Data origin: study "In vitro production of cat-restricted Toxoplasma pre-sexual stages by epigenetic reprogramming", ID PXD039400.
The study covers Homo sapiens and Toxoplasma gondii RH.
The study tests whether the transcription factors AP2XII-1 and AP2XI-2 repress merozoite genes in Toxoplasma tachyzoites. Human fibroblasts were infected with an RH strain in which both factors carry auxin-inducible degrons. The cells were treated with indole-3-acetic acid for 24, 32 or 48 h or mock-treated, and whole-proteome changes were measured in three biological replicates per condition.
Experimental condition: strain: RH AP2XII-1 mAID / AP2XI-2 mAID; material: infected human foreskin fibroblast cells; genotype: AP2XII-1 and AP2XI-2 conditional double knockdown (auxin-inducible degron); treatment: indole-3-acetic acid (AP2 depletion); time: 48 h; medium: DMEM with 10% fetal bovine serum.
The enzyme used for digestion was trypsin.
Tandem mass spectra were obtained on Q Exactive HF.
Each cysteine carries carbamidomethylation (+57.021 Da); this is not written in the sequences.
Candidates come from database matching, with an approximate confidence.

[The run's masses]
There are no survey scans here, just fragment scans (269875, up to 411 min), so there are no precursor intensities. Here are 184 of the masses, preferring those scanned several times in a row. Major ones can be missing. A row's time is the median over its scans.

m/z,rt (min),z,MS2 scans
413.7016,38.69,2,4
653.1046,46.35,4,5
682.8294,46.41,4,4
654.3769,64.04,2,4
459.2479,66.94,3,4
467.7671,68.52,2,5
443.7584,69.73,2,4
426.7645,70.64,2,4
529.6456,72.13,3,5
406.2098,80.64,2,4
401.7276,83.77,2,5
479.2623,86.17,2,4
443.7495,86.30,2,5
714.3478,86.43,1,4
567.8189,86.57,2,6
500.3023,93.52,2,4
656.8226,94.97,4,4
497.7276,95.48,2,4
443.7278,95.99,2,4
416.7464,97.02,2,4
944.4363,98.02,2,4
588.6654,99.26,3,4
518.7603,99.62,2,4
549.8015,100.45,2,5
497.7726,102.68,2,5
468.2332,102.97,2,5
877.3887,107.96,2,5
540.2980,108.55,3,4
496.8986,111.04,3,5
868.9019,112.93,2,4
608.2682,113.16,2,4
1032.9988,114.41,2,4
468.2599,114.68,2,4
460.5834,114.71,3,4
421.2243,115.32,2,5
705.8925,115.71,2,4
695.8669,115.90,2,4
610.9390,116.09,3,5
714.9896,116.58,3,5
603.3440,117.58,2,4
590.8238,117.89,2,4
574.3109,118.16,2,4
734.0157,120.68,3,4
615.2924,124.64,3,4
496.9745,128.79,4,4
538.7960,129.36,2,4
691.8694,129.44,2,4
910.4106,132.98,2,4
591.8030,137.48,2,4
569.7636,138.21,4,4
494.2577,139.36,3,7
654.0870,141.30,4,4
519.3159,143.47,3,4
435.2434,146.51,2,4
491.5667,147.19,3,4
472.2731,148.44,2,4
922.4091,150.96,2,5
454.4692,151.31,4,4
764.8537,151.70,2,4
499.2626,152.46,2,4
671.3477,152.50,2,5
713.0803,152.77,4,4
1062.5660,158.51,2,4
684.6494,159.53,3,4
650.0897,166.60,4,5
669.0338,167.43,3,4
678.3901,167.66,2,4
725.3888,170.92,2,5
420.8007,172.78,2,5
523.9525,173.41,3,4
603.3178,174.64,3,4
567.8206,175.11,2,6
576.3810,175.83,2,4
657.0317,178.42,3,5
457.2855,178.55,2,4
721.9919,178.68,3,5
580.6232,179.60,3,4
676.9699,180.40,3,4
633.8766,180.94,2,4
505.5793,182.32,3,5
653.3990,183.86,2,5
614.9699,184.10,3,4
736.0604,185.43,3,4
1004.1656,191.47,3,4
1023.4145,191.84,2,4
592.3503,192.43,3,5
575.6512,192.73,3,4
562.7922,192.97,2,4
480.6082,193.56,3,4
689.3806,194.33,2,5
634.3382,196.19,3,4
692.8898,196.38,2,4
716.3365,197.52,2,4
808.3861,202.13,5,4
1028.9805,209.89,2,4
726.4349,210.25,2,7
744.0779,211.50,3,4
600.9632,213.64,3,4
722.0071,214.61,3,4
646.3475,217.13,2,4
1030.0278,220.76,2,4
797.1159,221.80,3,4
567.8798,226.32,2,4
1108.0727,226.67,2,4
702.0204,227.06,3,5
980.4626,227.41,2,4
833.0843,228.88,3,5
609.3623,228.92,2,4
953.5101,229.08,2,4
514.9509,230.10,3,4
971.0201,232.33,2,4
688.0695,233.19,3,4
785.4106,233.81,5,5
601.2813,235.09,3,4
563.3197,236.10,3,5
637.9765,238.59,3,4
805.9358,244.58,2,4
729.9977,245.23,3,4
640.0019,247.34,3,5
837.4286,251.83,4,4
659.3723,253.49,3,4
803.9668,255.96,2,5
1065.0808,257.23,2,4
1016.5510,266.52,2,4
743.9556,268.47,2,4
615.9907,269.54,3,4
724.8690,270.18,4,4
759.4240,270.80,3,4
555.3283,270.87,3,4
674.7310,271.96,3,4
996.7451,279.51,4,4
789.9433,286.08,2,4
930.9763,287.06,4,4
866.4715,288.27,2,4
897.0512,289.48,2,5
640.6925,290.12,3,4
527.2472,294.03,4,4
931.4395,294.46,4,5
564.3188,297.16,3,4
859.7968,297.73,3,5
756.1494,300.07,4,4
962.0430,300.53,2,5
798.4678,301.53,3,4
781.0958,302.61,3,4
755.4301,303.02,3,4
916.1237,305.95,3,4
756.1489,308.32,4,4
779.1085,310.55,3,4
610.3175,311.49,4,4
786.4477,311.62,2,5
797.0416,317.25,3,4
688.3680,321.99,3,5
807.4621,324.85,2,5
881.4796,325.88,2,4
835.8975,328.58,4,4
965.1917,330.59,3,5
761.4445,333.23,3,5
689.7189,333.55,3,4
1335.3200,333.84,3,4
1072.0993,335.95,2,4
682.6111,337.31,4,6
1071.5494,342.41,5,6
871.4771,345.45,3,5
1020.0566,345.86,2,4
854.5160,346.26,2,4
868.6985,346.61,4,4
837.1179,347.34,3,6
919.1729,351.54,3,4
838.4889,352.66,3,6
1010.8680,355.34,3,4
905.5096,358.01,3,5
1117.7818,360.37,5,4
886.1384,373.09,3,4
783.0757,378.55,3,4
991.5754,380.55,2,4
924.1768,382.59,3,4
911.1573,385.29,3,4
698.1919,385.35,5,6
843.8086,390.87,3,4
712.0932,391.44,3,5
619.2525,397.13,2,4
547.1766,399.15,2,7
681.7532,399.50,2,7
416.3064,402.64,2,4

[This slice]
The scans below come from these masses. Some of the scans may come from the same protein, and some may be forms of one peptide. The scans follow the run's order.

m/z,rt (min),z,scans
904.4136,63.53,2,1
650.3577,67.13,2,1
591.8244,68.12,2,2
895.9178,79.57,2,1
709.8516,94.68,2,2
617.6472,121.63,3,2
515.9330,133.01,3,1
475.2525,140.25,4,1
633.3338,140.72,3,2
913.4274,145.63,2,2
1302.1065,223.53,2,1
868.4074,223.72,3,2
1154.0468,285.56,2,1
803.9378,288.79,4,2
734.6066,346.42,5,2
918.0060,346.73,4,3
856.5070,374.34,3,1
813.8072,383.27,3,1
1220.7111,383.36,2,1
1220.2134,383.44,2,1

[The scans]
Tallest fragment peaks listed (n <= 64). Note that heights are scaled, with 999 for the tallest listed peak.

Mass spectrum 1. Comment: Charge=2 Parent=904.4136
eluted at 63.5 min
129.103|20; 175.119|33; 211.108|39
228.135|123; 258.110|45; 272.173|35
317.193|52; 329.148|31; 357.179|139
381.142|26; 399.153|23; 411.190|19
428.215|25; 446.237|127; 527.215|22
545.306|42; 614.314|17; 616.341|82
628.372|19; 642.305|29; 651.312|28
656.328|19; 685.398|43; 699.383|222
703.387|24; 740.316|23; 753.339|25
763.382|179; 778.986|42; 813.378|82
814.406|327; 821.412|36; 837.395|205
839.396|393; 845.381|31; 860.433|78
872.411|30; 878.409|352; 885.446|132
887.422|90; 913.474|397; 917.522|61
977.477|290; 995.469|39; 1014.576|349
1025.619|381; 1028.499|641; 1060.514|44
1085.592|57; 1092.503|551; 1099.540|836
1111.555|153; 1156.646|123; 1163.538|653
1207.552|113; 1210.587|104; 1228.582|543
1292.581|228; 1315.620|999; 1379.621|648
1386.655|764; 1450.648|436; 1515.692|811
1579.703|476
Suggested sequence: VQEASEADVDM[Oxidation]AVEAAR selected as M+1 (prob. 99%)
Protein: Aldehyde dehydrogenase, putative (BN1205_052905, A0A0F7UU84, Toxoplasma gondii)
Peaks accounted for: 175.119: y1; 317.193: y3; 446.237: y4; 545.306: y5; 616.341: y6; 763.382: y7; 878.409: y8; 977.477: y9; 1092.503: y10; 1163.538: y11; 1292.581: y12; 1379.621: y13; 1450.648: y14; 1579.703: y15; 228.135: b2; 357.179: b3; 428.215: b4; 699.383: y7-CH4SO; 814.406: y8-CH4SO; 913.474: y9-CH4SO; 1028.499: y10-CH4SO; 1099.540: y11-CH4SO; 1228.582: y12-CH4SO; 1315.620: y13-CH4SO; 1386.655: y14-CH4SO; 1515.692: y15-CH4SO; 845.381: y16-H2O++; 211.108: b2-NH3; 411.190: b4-NH3; 329.148: internal-QEA

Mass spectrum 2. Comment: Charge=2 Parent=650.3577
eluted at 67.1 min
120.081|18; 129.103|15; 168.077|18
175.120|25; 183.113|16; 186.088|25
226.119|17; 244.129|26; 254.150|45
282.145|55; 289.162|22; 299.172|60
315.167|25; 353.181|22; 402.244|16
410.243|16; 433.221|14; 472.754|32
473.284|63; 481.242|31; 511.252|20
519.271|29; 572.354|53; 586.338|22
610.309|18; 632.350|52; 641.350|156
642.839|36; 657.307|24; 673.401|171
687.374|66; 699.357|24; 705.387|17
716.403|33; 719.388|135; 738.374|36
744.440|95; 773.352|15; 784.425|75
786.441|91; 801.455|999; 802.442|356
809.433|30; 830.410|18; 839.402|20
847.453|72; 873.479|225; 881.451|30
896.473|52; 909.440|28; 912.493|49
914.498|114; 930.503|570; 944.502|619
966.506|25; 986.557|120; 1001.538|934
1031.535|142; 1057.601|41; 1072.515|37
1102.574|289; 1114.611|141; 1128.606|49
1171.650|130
Suggested sequence: QGIAEGATVALGGR (prob. 99%)
Protein: Aldehyde dehydrogenase, putative (BN1205_052905, A0A0F7UU84, Toxoplasma gondii)
Peaks accounted for: 175.120: y1; 289.162: y3; 402.244: y4; 473.284: y5; 572.354: y6; 673.401: y7; 744.440: y8; 801.455: y9; 930.503: y10; 1001.538: y11; 1171.650: y13; 186.088: b2; 299.172: b3; 784.425: y9-NH3; 912.493: y10-H2O; 168.077: b2-H2O; 282.145: b3-NH3; 353.181: b4-NH3; 481.242: b5-H2O; 641.350: precursor-H2O++

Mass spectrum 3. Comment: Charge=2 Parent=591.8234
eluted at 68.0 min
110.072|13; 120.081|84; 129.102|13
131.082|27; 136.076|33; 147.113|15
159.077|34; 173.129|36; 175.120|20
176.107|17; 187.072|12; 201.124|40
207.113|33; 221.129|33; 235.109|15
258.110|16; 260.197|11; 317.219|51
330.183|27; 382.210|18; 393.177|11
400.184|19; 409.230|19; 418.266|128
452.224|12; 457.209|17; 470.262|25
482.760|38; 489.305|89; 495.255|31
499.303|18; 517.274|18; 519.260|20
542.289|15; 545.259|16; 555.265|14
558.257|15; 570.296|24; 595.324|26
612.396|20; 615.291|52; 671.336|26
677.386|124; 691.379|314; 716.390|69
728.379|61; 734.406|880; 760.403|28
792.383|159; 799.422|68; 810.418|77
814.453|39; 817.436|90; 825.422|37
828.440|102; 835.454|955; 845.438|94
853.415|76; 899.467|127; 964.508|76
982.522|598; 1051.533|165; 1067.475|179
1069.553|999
Suggested sequence: ISFTGSTATGLK (prob. 99%)
Protein: Aldehyde dehydrogenase, putative (BN1205_052905, A0A0F7UU84, Toxoplasma gondii)
Peaks accounted for: 147.113: y1; 260.197: y2; 317.219: y3; 418.266: y4; 489.305: y5; 677.386: y7; 734.406: y8; 835.454: y9; 982.522: y10; 1069.553: y11; 201.124: b2; 129.102: y1-H2O; 716.390: y8-H2O; 817.436: y9-H2O; 964.508: y10-H2O; 482.760: y10-H2O++; 330.183: b3-H2O; 173.129: a2; 131.082: internal-TG-CO; 159.077: internal-TG; 207.113: internal-SF-CO; 235.109: internal-SF; 393.177: internal-SFTG; 120.081: immonium F

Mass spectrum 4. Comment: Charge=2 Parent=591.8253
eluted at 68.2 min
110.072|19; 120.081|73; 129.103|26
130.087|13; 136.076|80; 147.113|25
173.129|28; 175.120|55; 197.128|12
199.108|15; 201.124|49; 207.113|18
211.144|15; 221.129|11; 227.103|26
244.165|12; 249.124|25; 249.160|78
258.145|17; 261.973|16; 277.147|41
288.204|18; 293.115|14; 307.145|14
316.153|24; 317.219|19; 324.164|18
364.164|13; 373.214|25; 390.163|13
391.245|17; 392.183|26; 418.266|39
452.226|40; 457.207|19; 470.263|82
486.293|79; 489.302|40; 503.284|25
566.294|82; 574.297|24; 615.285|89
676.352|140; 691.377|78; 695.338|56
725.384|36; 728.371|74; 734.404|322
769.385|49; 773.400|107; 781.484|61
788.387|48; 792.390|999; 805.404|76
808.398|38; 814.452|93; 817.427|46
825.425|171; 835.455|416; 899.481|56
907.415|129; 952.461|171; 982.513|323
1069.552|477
Same precursor as scan 3 and at about the same time. Recurring here: scan 3's y1, y3, y4, y5, y8, y9, y10 and y11.
Suggested sequence: ISFTGSTATGLK (prob. 99%)
Protein: Aldehyde dehydrogenase, putative (BN1205_052905, A0A0F7UU84, Toxoplasma gondii)
Peaks accounted for: 147.113: y1; 317.219: y3; 418.266: y4; 489.302: y5; 734.404: y8; 835.455: y9; 982.513: y10; 1069.552: y11; 201.124: b2; 129.103: y1-H2O; 130.087: y1-NH3; 173.129: a2; 120.081: immonium F

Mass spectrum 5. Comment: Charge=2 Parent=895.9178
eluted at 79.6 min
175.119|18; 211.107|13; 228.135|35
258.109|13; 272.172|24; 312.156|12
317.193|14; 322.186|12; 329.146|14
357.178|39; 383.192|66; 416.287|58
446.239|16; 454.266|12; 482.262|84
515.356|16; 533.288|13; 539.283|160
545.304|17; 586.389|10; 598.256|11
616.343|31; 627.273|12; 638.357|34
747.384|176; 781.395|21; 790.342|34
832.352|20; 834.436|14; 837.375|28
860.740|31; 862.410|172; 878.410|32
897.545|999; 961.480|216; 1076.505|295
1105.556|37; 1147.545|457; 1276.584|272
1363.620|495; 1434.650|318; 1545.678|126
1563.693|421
Suggested sequence: VQEASEADVDMAVEAAR (prob. 99%)
Protein: Aldehyde dehydrogenase, putative (BN1205_052905, A0A0F7UU84, Toxoplasma gondii)
Peaks accounted for: 175.119: y1; 317.193: y3; 446.239: y4; 545.304: y5; 616.343: y6; 747.384: y7; 862.410: y8; 961.480: y9; 1076.505: y10; 1147.545: y11; 1276.584: y12; 1363.620: y13; 1434.650: y14; 1563.693: y15; 228.135: b2; 357.178: b3; 1545.678: b15; 837.375: y16-H2O++; 211.107: b2-NH3; 258.109: internal-QE; 329.146: internal-QEA

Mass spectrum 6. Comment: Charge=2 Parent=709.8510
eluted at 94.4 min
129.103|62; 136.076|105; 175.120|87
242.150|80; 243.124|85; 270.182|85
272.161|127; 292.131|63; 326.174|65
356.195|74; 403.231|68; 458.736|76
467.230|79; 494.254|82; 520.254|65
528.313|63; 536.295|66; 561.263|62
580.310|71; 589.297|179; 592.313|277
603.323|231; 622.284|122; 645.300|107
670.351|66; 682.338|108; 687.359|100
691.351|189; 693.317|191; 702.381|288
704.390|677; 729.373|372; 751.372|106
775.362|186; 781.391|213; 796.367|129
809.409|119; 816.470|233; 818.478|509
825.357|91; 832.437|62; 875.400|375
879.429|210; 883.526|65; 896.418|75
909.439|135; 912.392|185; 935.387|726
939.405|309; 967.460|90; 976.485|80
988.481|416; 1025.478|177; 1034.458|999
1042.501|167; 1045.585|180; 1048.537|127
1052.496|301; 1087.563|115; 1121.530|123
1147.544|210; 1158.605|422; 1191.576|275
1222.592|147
Suggested sequence: SALIVCADADLDR (prob. 99%)
Protein: Aldehyde dehydrogenase, putative (BN1205_052905, A0A0F7UU84, Toxoplasma gondii)
Peaks accounted for: 175.120: y1; 403.231: y3; 589.297: y5; 775.362: y7; 935.387: y8; 1034.458: y9; 1147.544: y10; 272.161: b3

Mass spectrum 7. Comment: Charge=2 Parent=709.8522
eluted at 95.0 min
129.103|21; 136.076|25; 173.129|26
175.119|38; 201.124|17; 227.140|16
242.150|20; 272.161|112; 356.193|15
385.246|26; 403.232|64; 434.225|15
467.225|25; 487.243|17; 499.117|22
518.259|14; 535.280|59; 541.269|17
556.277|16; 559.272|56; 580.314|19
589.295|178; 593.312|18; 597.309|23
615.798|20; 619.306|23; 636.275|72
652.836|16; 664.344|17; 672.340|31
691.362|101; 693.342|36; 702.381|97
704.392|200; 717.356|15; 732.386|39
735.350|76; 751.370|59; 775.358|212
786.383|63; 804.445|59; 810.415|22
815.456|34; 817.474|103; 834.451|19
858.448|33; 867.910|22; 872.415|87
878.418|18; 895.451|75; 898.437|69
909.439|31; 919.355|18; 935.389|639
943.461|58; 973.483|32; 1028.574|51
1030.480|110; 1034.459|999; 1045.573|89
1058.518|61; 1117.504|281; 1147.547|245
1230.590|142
The same precursor as scan 6. Shared peaks include scan 6's b3, y1, y3, y5, y7, y8, y9 and y10.
Suggested sequence: SALIVCADADLDR (prob. 99%)
Protein: Aldehyde dehydrogenase, putative (BN1205_052905, A0A0F7UU84, Toxoplasma gondii)
Peaks accounted for: 175.119: y1; 403.232: y3; 518.259: y4; 589.295: y5; 775.358: y7; 935.389: y8; 1034.459: y9; 1147.547: y10; 272.161: b3; 385.246: b4
Probably co-isolated: SLDKDPMLLSGTHVMEGSGR (3+), giving 201.124: b2; 559.272: b5; 636.275: y6; 735.350: y7; 1030.480: y10; 1117.504: y11; 1230.590: y12

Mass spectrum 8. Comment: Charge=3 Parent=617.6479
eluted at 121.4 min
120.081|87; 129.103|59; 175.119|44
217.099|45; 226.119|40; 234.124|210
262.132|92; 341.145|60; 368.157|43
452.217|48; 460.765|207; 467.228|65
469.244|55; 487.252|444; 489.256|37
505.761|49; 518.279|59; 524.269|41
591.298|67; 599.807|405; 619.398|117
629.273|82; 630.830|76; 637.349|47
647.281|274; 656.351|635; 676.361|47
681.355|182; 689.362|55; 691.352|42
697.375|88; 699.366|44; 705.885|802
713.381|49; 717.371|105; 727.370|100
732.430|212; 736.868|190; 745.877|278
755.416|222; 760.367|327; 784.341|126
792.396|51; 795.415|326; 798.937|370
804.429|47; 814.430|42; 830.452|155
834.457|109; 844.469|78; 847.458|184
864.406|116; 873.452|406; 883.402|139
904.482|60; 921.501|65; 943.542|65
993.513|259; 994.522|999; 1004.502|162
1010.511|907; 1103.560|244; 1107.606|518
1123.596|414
Suggested sequence: NFVETHLHLLCPQDK (prob. 99%)
Protein: Aldehyde dehydrogenase, putative (BN1205_052905, A0A0F7UU84, Toxoplasma gondii)
Peaks accounted for: 487.252: y4; 647.281: y5; 760.367: y6; 873.452: y7; 1010.511: y8; 505.761: y8++; 1123.596: y9; 630.830: y10++; 681.355: y11++; 745.877: y12++; 795.415: y13++; 129.103: y1-H2O; 469.244: y4-H2O; 629.273: y5-H2O; 736.868: y12-H2O++; 234.124: a2; 341.145: internal-PQD; 368.157: internal-ETH; 467.228: internal-VETH; 489.256: internal-THLH; 524.269: internal-HLLC; 120.081: immonium F

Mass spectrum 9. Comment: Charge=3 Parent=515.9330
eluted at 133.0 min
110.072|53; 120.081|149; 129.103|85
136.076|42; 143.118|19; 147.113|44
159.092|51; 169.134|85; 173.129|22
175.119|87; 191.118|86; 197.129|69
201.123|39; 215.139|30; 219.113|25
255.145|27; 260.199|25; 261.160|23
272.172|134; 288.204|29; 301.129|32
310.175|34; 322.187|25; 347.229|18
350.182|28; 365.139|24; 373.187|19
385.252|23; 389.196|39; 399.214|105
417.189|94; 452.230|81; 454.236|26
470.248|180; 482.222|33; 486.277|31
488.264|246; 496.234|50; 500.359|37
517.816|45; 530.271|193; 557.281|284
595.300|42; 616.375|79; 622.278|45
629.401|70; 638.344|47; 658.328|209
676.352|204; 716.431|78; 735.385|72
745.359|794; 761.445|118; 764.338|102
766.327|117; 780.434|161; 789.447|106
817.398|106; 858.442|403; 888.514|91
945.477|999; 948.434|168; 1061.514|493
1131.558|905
Suggested sequence: AFPVWSLSTSASHR (prob. 99%)
Protein: Aldehyde dehydrogenase, putative (BN1205_052905, A0A0F7UU84, Toxoplasma gondii)
Peaks accounted for: 175.119: y1; 399.214: y3; 470.248: y4; 557.281: y5; 658.328: y6; 745.359: y7; 373.187: y7++; 858.442: y8; 945.477: y9; 1131.558: y10; 219.113: b2; 191.118: a2; 169.134: internal-PV-CO; 173.129: internal-SL-CO; 197.129: internal-PV; 201.123: internal-SL; 110.072: immonium H; 120.081: immonium F; 159.092: immonium W

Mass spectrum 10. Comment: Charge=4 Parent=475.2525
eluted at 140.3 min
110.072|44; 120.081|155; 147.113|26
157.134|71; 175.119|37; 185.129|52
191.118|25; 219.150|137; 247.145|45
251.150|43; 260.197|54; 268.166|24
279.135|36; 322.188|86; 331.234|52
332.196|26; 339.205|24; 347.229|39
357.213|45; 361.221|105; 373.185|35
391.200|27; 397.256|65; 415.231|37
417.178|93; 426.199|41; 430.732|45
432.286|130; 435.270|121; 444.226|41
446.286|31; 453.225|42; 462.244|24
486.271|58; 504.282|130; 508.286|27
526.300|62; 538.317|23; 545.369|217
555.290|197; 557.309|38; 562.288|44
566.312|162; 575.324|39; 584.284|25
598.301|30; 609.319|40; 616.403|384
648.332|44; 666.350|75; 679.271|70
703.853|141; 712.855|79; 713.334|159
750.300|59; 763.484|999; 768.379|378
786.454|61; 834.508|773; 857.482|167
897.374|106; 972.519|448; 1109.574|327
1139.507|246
Suggested sequence: VFVQESVHDAFLEHLK (prob. 99%)
Protein: Aldehyde dehydrogenase, putative (BN1205_052905, A0A0F7UU84, Toxoplasma gondii)
Peaks accounted for: 147.113: y1; 260.197: y2; 397.256: y3; 526.300: y4; 786.454: y6; 857.482: y7; 972.519: y8; 1109.574: y9; 555.290: y9++; 648.332: y11++; 712.855: y12++; 247.145: b2; 508.286: y4-H2O; 703.853: y12-H2O++; 768.379: y13-NH3++; 219.150: a2; 110.072: immonium H; 120.081: immonium F
Probably co-isolated: IAFAITAIK (2+), giving 185.129: b2; 331.234: y3; 332.196: b3; 545.369: y5; 616.403: y6; 834.508: y8

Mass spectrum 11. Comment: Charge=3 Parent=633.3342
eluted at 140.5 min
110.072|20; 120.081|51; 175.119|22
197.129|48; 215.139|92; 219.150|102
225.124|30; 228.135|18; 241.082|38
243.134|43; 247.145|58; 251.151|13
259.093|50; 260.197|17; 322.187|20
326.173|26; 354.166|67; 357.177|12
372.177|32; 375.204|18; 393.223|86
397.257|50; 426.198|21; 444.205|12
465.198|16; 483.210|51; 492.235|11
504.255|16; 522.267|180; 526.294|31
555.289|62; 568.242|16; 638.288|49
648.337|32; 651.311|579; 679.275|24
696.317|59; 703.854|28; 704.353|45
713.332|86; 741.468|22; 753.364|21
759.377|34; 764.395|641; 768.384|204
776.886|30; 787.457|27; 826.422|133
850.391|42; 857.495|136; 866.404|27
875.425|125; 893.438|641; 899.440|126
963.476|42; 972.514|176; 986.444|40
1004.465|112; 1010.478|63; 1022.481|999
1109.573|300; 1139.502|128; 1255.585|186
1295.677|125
The same neutral mass as scan 10, in a different charge state and at about the same time. Recurring here: that scan's y2, y3, y4, y7, y8, y9, y9++ and y11++.
Suggested sequence: VFVQESVHDAFLEHLK (prob. 99%)
Protein: Aldehyde dehydrogenase, putative (BN1205_052905, A0A0F7UU84, Toxoplasma gondii)
Peaks accounted for: 260.197: y2; 397.257: y3; 526.294: y4; 857.495: y7; 972.514: y8; 1109.573: y9; 555.289: y9++; 1295.677: y11; 648.337: y11++; 776.886: y13++; 826.422: y14++; 247.145: b2; 703.854: y12-H2O++; 704.353: y12-NH3++; 768.384: y13-NH3++; 219.150: a2; 357.177: internal-VQE; 375.204: internal-FVQ; 444.205: internal-VQES; 110.072: immonium H; 120.081: immonium F

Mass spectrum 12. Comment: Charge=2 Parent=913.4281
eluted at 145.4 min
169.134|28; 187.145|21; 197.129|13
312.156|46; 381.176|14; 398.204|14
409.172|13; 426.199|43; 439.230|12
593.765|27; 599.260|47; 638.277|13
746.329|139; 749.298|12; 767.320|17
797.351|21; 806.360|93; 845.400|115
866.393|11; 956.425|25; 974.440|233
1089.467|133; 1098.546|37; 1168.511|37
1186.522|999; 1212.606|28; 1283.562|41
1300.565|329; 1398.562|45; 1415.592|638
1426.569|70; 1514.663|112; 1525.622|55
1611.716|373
Suggested sequence: TIPVDNPDEVFCYTR (prob. 99%)
Protein: Aldehyde dehydrogenase, putative (BN1205_052905, A0A0F7UU84, Toxoplasma gondii)
Peaks accounted for: 439.230: y3; 599.260: y4; 746.329: y5; 845.400: y6; 974.440: y7; 1089.467: y8; 1186.522: y9; 593.765: y9++; 1300.565: y10; 1415.592: y11; 1514.663: y12; 1611.716: y13; 806.360: y13++; 956.425: y7-H2O; 1168.511: y9-H2O; 1398.562: y11-NH3; 797.351: y13-H2O++; 197.129: b2-H2O; 187.145: a2; 312.156: internal-PVD; 426.199: internal-PVDN; 638.277: internal-PVDNPD

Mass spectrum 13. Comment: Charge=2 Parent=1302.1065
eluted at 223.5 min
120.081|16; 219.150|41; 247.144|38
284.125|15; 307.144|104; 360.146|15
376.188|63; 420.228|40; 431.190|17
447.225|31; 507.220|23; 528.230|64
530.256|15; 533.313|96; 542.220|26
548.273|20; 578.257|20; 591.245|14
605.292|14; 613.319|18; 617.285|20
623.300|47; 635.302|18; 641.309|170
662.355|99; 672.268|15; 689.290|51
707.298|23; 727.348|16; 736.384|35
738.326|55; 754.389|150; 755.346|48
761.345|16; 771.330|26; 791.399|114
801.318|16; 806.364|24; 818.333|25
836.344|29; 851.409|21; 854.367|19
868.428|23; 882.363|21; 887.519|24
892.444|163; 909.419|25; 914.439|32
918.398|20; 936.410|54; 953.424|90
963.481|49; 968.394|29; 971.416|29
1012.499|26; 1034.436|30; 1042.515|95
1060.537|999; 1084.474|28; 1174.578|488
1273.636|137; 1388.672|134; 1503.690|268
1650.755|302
Suggested sequence: FVEATSGNFFDDVNPATEELICK (prob. 99%)
Protein: Aldehyde dehydrogenase, putative (BN1205_052905, A0A0F7UU84, Toxoplasma gondii)
Peaks accounted for: 307.144: y2; 420.228: y3; 533.313: y4; 662.355: y5; 791.399: y6; 892.444: y7; 963.481: y8; 1060.537: y9; 1174.578: y10; 1273.636: y11; 1388.672: y12; 1503.690: y13; 1650.755: y14; 247.144: b2; 376.188: b3; 447.225: b4; 548.273: b5; 635.302: b6; 806.364: b8; 1042.515: y9-H2O; 530.256: b5-H2O; 936.410: b9-NH3; 219.150: a2; 528.230: internal-PATEE; 120.081: immonium F

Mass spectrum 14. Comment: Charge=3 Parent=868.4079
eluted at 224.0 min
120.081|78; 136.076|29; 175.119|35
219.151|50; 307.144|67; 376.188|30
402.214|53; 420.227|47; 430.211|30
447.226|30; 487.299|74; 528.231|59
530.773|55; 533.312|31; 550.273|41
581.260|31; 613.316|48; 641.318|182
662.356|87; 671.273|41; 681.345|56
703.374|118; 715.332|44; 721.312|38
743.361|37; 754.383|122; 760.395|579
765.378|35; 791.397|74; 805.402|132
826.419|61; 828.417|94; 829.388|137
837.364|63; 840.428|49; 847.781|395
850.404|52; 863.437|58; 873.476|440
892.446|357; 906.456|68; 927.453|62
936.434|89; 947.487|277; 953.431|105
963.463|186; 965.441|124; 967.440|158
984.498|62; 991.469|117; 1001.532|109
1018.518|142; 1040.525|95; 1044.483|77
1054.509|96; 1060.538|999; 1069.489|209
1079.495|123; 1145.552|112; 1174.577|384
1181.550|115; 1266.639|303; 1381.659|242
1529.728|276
Same neutral mass as scan 13, in a different charge state and at about the same time. The peaks in common include that scan's y2, y3, y4, y5, y6, y7, y9 and y10.
Suggested sequence: FVEATSGNFFDDVNPATEELICK (prob. 99%)
Protein: Aldehyde dehydrogenase, putative (BN1205_052905, A0A0F7UU84, Toxoplasma gondii)
Peaks accounted for: 307.144: y2; 420.227: y3; 533.312: y4; 662.356: y5; 791.397: y6; 892.446: y7; 1060.538: y9; 530.773: y9++; 1174.577: y10; 376.188: b3; 447.226: b4; 953.431: b9; 219.151: a2; 528.231: internal-PATEE; 641.318: internal-PATEEL; 120.081: immonium F

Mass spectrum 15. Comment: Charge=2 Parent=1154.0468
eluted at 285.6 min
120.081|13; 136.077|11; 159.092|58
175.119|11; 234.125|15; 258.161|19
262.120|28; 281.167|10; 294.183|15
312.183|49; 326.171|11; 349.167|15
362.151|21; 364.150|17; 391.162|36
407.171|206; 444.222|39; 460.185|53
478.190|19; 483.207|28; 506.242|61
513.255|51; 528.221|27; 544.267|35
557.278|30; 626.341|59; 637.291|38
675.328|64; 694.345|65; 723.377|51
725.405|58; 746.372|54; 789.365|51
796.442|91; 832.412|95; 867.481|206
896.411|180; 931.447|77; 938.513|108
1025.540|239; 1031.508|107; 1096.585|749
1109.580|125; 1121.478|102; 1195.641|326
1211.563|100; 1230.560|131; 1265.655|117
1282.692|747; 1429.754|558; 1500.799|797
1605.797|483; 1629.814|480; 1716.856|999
Suggested sequence: GYWVMPTIFTDVSDDM[Oxidation]TIAK selected as M+1 (prob. 65%)
Protein: Aldehyde dehydrogenase, putative (BN1205_052905, A0A0F7UU84, Toxoplasma gondii), if the peptide is right
Peaks accounted for: 694.345: y6; 896.411: y8; 1211.563: y11; 407.171: b3; 506.242: b4; 637.291: b5; 832.412: y8-CH4SO; 120.081: immonium F; 136.077: immonium Y; 159.092: immonium W

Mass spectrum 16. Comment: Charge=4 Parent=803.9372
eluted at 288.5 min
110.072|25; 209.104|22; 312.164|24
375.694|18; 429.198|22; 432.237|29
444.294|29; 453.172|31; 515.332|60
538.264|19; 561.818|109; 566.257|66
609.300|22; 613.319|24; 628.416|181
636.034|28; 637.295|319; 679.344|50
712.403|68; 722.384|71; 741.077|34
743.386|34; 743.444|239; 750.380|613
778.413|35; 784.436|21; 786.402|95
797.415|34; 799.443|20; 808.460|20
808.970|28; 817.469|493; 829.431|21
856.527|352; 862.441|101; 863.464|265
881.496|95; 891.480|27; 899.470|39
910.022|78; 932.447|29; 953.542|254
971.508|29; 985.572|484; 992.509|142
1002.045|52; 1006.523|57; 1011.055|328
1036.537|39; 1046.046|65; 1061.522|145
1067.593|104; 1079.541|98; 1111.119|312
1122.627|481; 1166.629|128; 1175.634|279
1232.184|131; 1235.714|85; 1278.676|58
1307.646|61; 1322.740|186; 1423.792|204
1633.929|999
Suggested sequence: HADELALIESLDSGKPITSIHEIDIAGVIR (prob. 99%)
Protein: Aldehyde dehydrogenase, putative (BN1205_052905, A0A0F7UU84, Toxoplasma gondii)
Peaks accounted for: 444.294: y4; 515.332: y5; 628.416: y6; 743.444: y7; 856.527: y8; 985.572: y9; 1122.627: y10; 561.818: y10++; 1235.714: y11; 1322.740: y12; 1423.792: y13; 712.403: y13++; 1633.929: y15; 817.469: y15++; 910.022: y17++; 953.542: y18++; 636.034: y18+++; 1011.055: y19++; 1067.593: y20++; 1111.119: y21++; 741.077: y21+++; 1175.634: y22++; 1232.184: y23++; 209.104: b2; 453.172: b4; 566.257: b5; 637.295: b6; 750.380: b7; 375.694: b7++; 863.464: b8; 432.237: b8++; 992.509: b9; 1079.541: b10; 1307.646: b12; 1046.046: b20++; 743.386: b21+++; 786.402: b22+++; 862.441: b24+++; 808.460: y15-H2O++; 1002.045: y19-H2O++; 1166.629: y22-H2O++; 1061.522: b10-H2O; 538.264: a5; 609.300: a6; 722.384: a7; 799.443: precursor-H2O++++; 429.198: internal-ADEL; 110.072: immonium H

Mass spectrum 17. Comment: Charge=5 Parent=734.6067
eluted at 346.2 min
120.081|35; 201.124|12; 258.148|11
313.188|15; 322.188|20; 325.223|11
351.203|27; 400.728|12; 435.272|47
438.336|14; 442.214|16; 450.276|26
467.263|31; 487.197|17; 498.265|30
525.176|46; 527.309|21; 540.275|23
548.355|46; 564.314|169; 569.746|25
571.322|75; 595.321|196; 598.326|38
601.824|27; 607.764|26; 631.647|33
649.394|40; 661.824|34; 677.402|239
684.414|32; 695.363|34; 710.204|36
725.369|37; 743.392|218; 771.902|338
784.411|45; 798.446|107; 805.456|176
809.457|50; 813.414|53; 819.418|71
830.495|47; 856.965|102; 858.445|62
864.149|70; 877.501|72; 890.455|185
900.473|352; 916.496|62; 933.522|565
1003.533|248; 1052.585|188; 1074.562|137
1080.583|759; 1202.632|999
Suggested sequence: LAHLIQEAGFPPGVVNILSGLGPSVGAALASHPHVDK (prob. 90%)
Protein: Aldehyde dehydrogenase, putative (BN1205_052905, A0A0F7UU84, Toxoplasma gondii)
Peaks accounted for: 498.265: y4; 595.321: y5; 819.418: y7; 890.455: y8; 1003.533: y9; 1074.562: y10; 1202.632: y12; 601.824: y12++; 743.392: y15++; 771.902: y16++; 856.965: y18++; 900.473: y19++; 322.188: b3; 435.272: b4; 548.355: b5; 805.456: b7; 933.522: b9; 467.263: b9++; 1080.583: b10; 916.496: b9-NH3; 1052.585: a10; 201.124: internal-LS; 313.188: internal-VVN; 351.203: internal-PPGV; 564.314: internal-PPGVVN; 120.081: immonium F

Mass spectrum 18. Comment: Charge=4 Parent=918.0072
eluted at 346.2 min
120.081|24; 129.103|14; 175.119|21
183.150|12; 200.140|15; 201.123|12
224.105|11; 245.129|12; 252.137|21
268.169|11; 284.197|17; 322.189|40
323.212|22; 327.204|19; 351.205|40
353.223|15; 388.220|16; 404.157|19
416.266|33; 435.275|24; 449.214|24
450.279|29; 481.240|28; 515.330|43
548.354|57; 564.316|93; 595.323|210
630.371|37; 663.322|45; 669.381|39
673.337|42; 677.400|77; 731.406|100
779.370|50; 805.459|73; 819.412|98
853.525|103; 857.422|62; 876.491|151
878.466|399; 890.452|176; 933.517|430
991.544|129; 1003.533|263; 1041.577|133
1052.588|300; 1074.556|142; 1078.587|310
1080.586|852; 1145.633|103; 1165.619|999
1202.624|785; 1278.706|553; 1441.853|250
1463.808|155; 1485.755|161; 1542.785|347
Same neutral mass as scan 17, at another charge and at about the same time. Recurring here: that scan's b9, b10, y5, y7, y8, y9, y10 and y12.
Suggested sequence: LAHLIQEAGFPPGVVNILSGLGPSVGAALASHPHVDK (prob. 90%)
Protein: Aldehyde dehydrogenase, putative (BN1205_052905, A0A0F7UU84, Toxoplasma gondii)
Peaks accounted for: 595.323: y5; 819.412: y7; 890.452: y8; 1003.533: y9; 1074.556: y10; 1202.624: y12; 1485.755: y15; 1542.785: y16; 322.189: b3; 435.275: b4; 548.354: b5; 805.459: b7; 876.491: b8; 933.517: b9; 1080.586: b10; 129.103: y1-H2O; 481.240: y4-NH3; 1052.588: a10; 201.123: internal-LS; 245.129: internal-FP; 252.137: internal-PPG; 327.204: internal-VNI; 351.205: internal-PPGV; 449.214: internal-PHVD; 564.316: internal-PPGVVN; 120.081: immonium F

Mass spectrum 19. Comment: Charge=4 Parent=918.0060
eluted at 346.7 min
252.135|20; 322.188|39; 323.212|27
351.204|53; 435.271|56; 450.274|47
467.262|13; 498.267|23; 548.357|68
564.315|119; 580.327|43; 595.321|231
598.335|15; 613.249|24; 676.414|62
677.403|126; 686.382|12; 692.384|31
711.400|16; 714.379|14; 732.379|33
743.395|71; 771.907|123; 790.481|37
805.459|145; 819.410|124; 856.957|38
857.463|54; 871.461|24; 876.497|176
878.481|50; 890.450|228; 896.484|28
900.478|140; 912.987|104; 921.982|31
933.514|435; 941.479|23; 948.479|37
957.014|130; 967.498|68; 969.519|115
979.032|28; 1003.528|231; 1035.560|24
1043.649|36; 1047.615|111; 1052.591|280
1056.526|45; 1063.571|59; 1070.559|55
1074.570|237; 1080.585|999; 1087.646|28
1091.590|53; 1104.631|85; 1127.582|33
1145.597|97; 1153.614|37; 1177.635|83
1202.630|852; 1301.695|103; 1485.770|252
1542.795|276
Same neutral mass as scan 17, in a different charge state. Recurring here: that scan's y8, y9, y10, y12, y15++, y16++, y18++ and y19++.
Suggested sequence: LAHLIQEAGFPPGVVNILSGLGPSVGAALASHPHVDK (prob. 99%)
Protein: Aldehyde dehydrogenase, putative (BN1205_052905, A0A0F7UU84, Toxoplasma gondii)
Peaks accounted for: 498.267: y4; 595.321: y5; 732.379: y6; 819.410: y7; 890.450: y8; 1003.528: y9; 1074.570: y10; 1145.597: y11; 1202.630: y12; 1301.695: y13; 1485.770: y15; 743.395: y15++; 1542.795: y16; 771.907: y16++; 856.957: y18++; 900.478: y19++; 957.014: y20++; 322.188: b3; 435.271: b4; 548.357: b5; 676.414: b6; 805.459: b7; 876.497: b8; 933.514: b9; 467.262: b9++; 1080.585: b10; 1177.635: b11; 714.379: y6-H2O; 1127.582: y11-H2O; 1063.571: b10-NH3; 1052.591: a10; 252.135: internal-PPG; 351.204: internal-PPGV; 450.274: internal-PPGVV; 564.315: internal-PPGVVN; 857.463: y18++ 13C

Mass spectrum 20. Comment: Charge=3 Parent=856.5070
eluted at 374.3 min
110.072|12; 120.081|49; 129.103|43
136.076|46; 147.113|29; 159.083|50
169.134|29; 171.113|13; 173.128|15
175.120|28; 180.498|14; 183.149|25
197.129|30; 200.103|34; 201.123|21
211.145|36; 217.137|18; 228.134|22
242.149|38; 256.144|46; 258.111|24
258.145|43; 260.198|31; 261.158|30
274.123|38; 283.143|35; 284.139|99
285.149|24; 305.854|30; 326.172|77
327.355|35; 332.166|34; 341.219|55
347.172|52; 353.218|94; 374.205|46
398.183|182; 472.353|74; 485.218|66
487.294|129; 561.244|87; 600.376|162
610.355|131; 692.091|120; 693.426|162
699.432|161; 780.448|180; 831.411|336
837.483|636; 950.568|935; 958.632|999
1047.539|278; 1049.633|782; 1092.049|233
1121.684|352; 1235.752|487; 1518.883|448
Suggested sequence: KEPVGVVAGIVPWNYPLYLLVLK (prob. 99%)
Protein: Aldehyde dehydrogenase, putative (BN1205_052905, A0A0F7UU84, Toxoplasma gondii)
Peaks accounted for: 147.113: y1; 260.198: y2; 472.353: y4; 958.632: y8; 1121.684: y9; 1235.752: y10; 1518.883: y12; 258.145: b2; 256.144: b5++; 610.355: b6; 780.448: b8; 837.483: b9; 950.568: b10; 1049.633: b11; 129.103: y1-H2O; 169.134: internal-PV-CO; 171.113: internal-VA; 183.149: internal-PL-CO; 197.129: internal-PV; 211.145: internal-PL; 228.134: internal-VAG; 242.149: internal-AGI; 284.139: internal-PW; 326.172: internal-EPV; 341.219: internal-VAGI; 353.218: internal-PVGV; 374.205: internal-YPL; 398.183: internal-PWN; 487.294: internal-PLYL; 561.244: internal-PWNY; 600.376: internal-PLYLL; 136.076: immonium Y

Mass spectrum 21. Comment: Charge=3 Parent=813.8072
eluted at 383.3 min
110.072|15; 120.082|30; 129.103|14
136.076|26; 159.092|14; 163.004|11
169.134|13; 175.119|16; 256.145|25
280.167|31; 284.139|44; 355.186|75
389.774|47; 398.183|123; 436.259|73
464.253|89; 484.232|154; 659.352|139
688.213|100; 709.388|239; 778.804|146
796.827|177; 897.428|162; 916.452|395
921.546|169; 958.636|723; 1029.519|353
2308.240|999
Compared with scan 20, the neutral mass is about 128.10 Da lighter. Recurring here: that scan's y8. Shifted by that mass: that scan's b9 to 709.388 (b8 here), b11 to 921.546 (b10 here).
Suggested sequence: EPVGVVAGIVPWNYPLYLLVLK (prob. 60%)
Protein: Aldehyde dehydrogenase, putative (BN1205_052905, A0A0F7UU84, Toxoplasma gondii), if the peptide is right
Peaks accounted for: 958.636: y8; 709.388: b8; 921.546: b10; 129.103: y1-H2O; 464.253: b5-H2O; 398.183: internal-PWN; 136.076: immonium Y; 159.092: immonium W

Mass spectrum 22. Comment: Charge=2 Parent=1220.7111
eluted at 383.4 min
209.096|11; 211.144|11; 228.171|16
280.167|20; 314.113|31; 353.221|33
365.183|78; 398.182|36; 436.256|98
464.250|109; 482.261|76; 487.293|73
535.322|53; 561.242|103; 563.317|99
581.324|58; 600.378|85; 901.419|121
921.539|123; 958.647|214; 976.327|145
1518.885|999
Suggested sequence: EPVGVVAGIVPWNYPLYLLVLK selected as M+1 (prob. 60%)
Protein: Aldehyde dehydrogenase, putative (BN1205_052905, A0A0F7UU84, Toxoplasma gondii), if the peptide is right
Peaks accounted for: 958.647: y8; 1518.885: y12; 482.261: b5; 581.324: b6; 921.539: b10; 365.183: b4-H2O; 464.250: b5-H2O; 563.317: b6-H2O; 211.144: internal-PL; 353.221: internal-PVGV; 398.182: internal-PWN; 487.293: internal-PLYL; 561.242: internal-PWNY; 600.378: internal-PLYLL

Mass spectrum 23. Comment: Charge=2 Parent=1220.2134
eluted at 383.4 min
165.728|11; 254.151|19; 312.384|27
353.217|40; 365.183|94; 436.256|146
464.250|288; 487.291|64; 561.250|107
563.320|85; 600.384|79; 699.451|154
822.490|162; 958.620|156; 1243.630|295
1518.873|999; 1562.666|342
Suggested sequence: EPVGVVAGIVPWNYPLYLLVLK (prob. 60%)
Protein: Aldehyde dehydrogenase, putative (BN1205_052905, A0A0F7UU84, Toxoplasma gondii), if the peptide is right
Peaks accounted for: 958.620: y8; 1518.873: y12; 365.183: b4-H2O; 464.250: b5-H2O; 563.320: b6-H2O; 254.151: internal-PVG; 353.217: internal-PVGV; 487.291: internal-PLYL; 561.250: internal-PWNY

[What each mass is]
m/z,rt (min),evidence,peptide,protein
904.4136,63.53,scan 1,VQEASEADVDM[Oxidation]AVEAAR selected as M+1,"Aldehyde dehydrogenase, putative (A0A0F7UU84)"
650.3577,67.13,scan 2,QGIAEGATVALGGR,"Aldehyde dehydrogenase, putative (A0A0F7UU84)"
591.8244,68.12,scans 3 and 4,ISFTGSTATGLK,"Aldehyde dehydrogenase, putative (A0A0F7UU84)"
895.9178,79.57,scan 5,VQEASEADVDMAVEAAR,"Aldehyde dehydrogenase, putative (A0A0F7UU84)"
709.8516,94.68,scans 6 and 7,SALIVCADADLDR,"Aldehyde dehydrogenase, putative (A0A0F7UU84)"
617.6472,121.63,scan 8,NFVETHLHLLCPQDK,"Aldehyde dehydrogenase, putative (A0A0F7UU84)"
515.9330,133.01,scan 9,AFPVWSLSTSASHR,"Aldehyde dehydrogenase, putative (A0A0F7UU84)"
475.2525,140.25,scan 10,VFVQESVHDAFLEHLK,"Aldehyde dehydrogenase, putative (A0A0F7UU84)"
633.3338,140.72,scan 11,VFVQESVHDAFLEHLK,"Aldehyde dehydrogenase, putative (A0A0F7UU84)"
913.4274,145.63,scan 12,TIPVDNPDEVFCYTR,"Aldehyde dehydrogenase, putative (A0A0F7UU84)"
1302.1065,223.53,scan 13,FVEATSGNFFDDVNPATEELICK,"Aldehyde dehydrogenase, putative (A0A0F7UU84)"
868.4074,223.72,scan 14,FVEATSGNFFDDVNPATEELICK,"Aldehyde dehydrogenase, putative (A0A0F7UU84)"
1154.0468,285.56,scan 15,GYWVMPTIFTDVSDDM[Oxidation]TIAK selected as M+1 (uncertain),"Aldehyde dehydrogenase, putative (A0A0F7UU84), if the peptide is right"
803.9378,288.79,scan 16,HADELALIESLDSGKPITSIHEIDIAGVIR,"Aldehyde dehydrogenase, putative (A0A0F7UU84)"
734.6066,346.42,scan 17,LAHLIQEAGFPPGVVNILSGLGPSVGAALASHPHVDK,"Aldehyde dehydrogenase, putative (A0A0F7UU84)"
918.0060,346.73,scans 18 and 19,LAHLIQEAGFPPGVVNILSGLGPSVGAALASHPHVDK,"Aldehyde dehydrogenase, putative (A0A0F7UU84)"
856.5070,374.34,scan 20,KEPVGVVAGIVPWNYPLYLLVLK,"Aldehyde dehydrogenase, putative (A0A0F7UU84)"
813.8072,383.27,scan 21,EPVGVVAGIVPWNYPLYLLVLK (uncertain),"Aldehyde dehydrogenase, putative (A0A0F7UU84), if the peptide is right"
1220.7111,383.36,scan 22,EPVGVVAGIVPWNYPLYLLVLK selected as M+1 (uncertain),"Aldehyde dehydrogenase, putative (A0A0F7UU84), if the peptide is right"
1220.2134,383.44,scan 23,EPVGVVAGIVPWNYPLYLLVLK (uncertain),"Aldehyde dehydrogenase, putative (A0A0F7UU84), if the peptide is right"

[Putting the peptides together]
- Scans 1, 2, 3, 4, 5, 6, 7, 8, 9, 10, 11, 12, 13, 14, 16, 17, 18, 19 and 20: 12 peptides of Aldehyde dehydrogenase, putative (BN1205_052905, A0A0F7UU84, Toxoplasma gondii). These scans cover residues 110-149, 151-164, 178-207, 223-260, 286-334, 354-366, 389-419 and 441-454 of its 589 residues. Scans 15, 21, 22 and 23 may belong here too.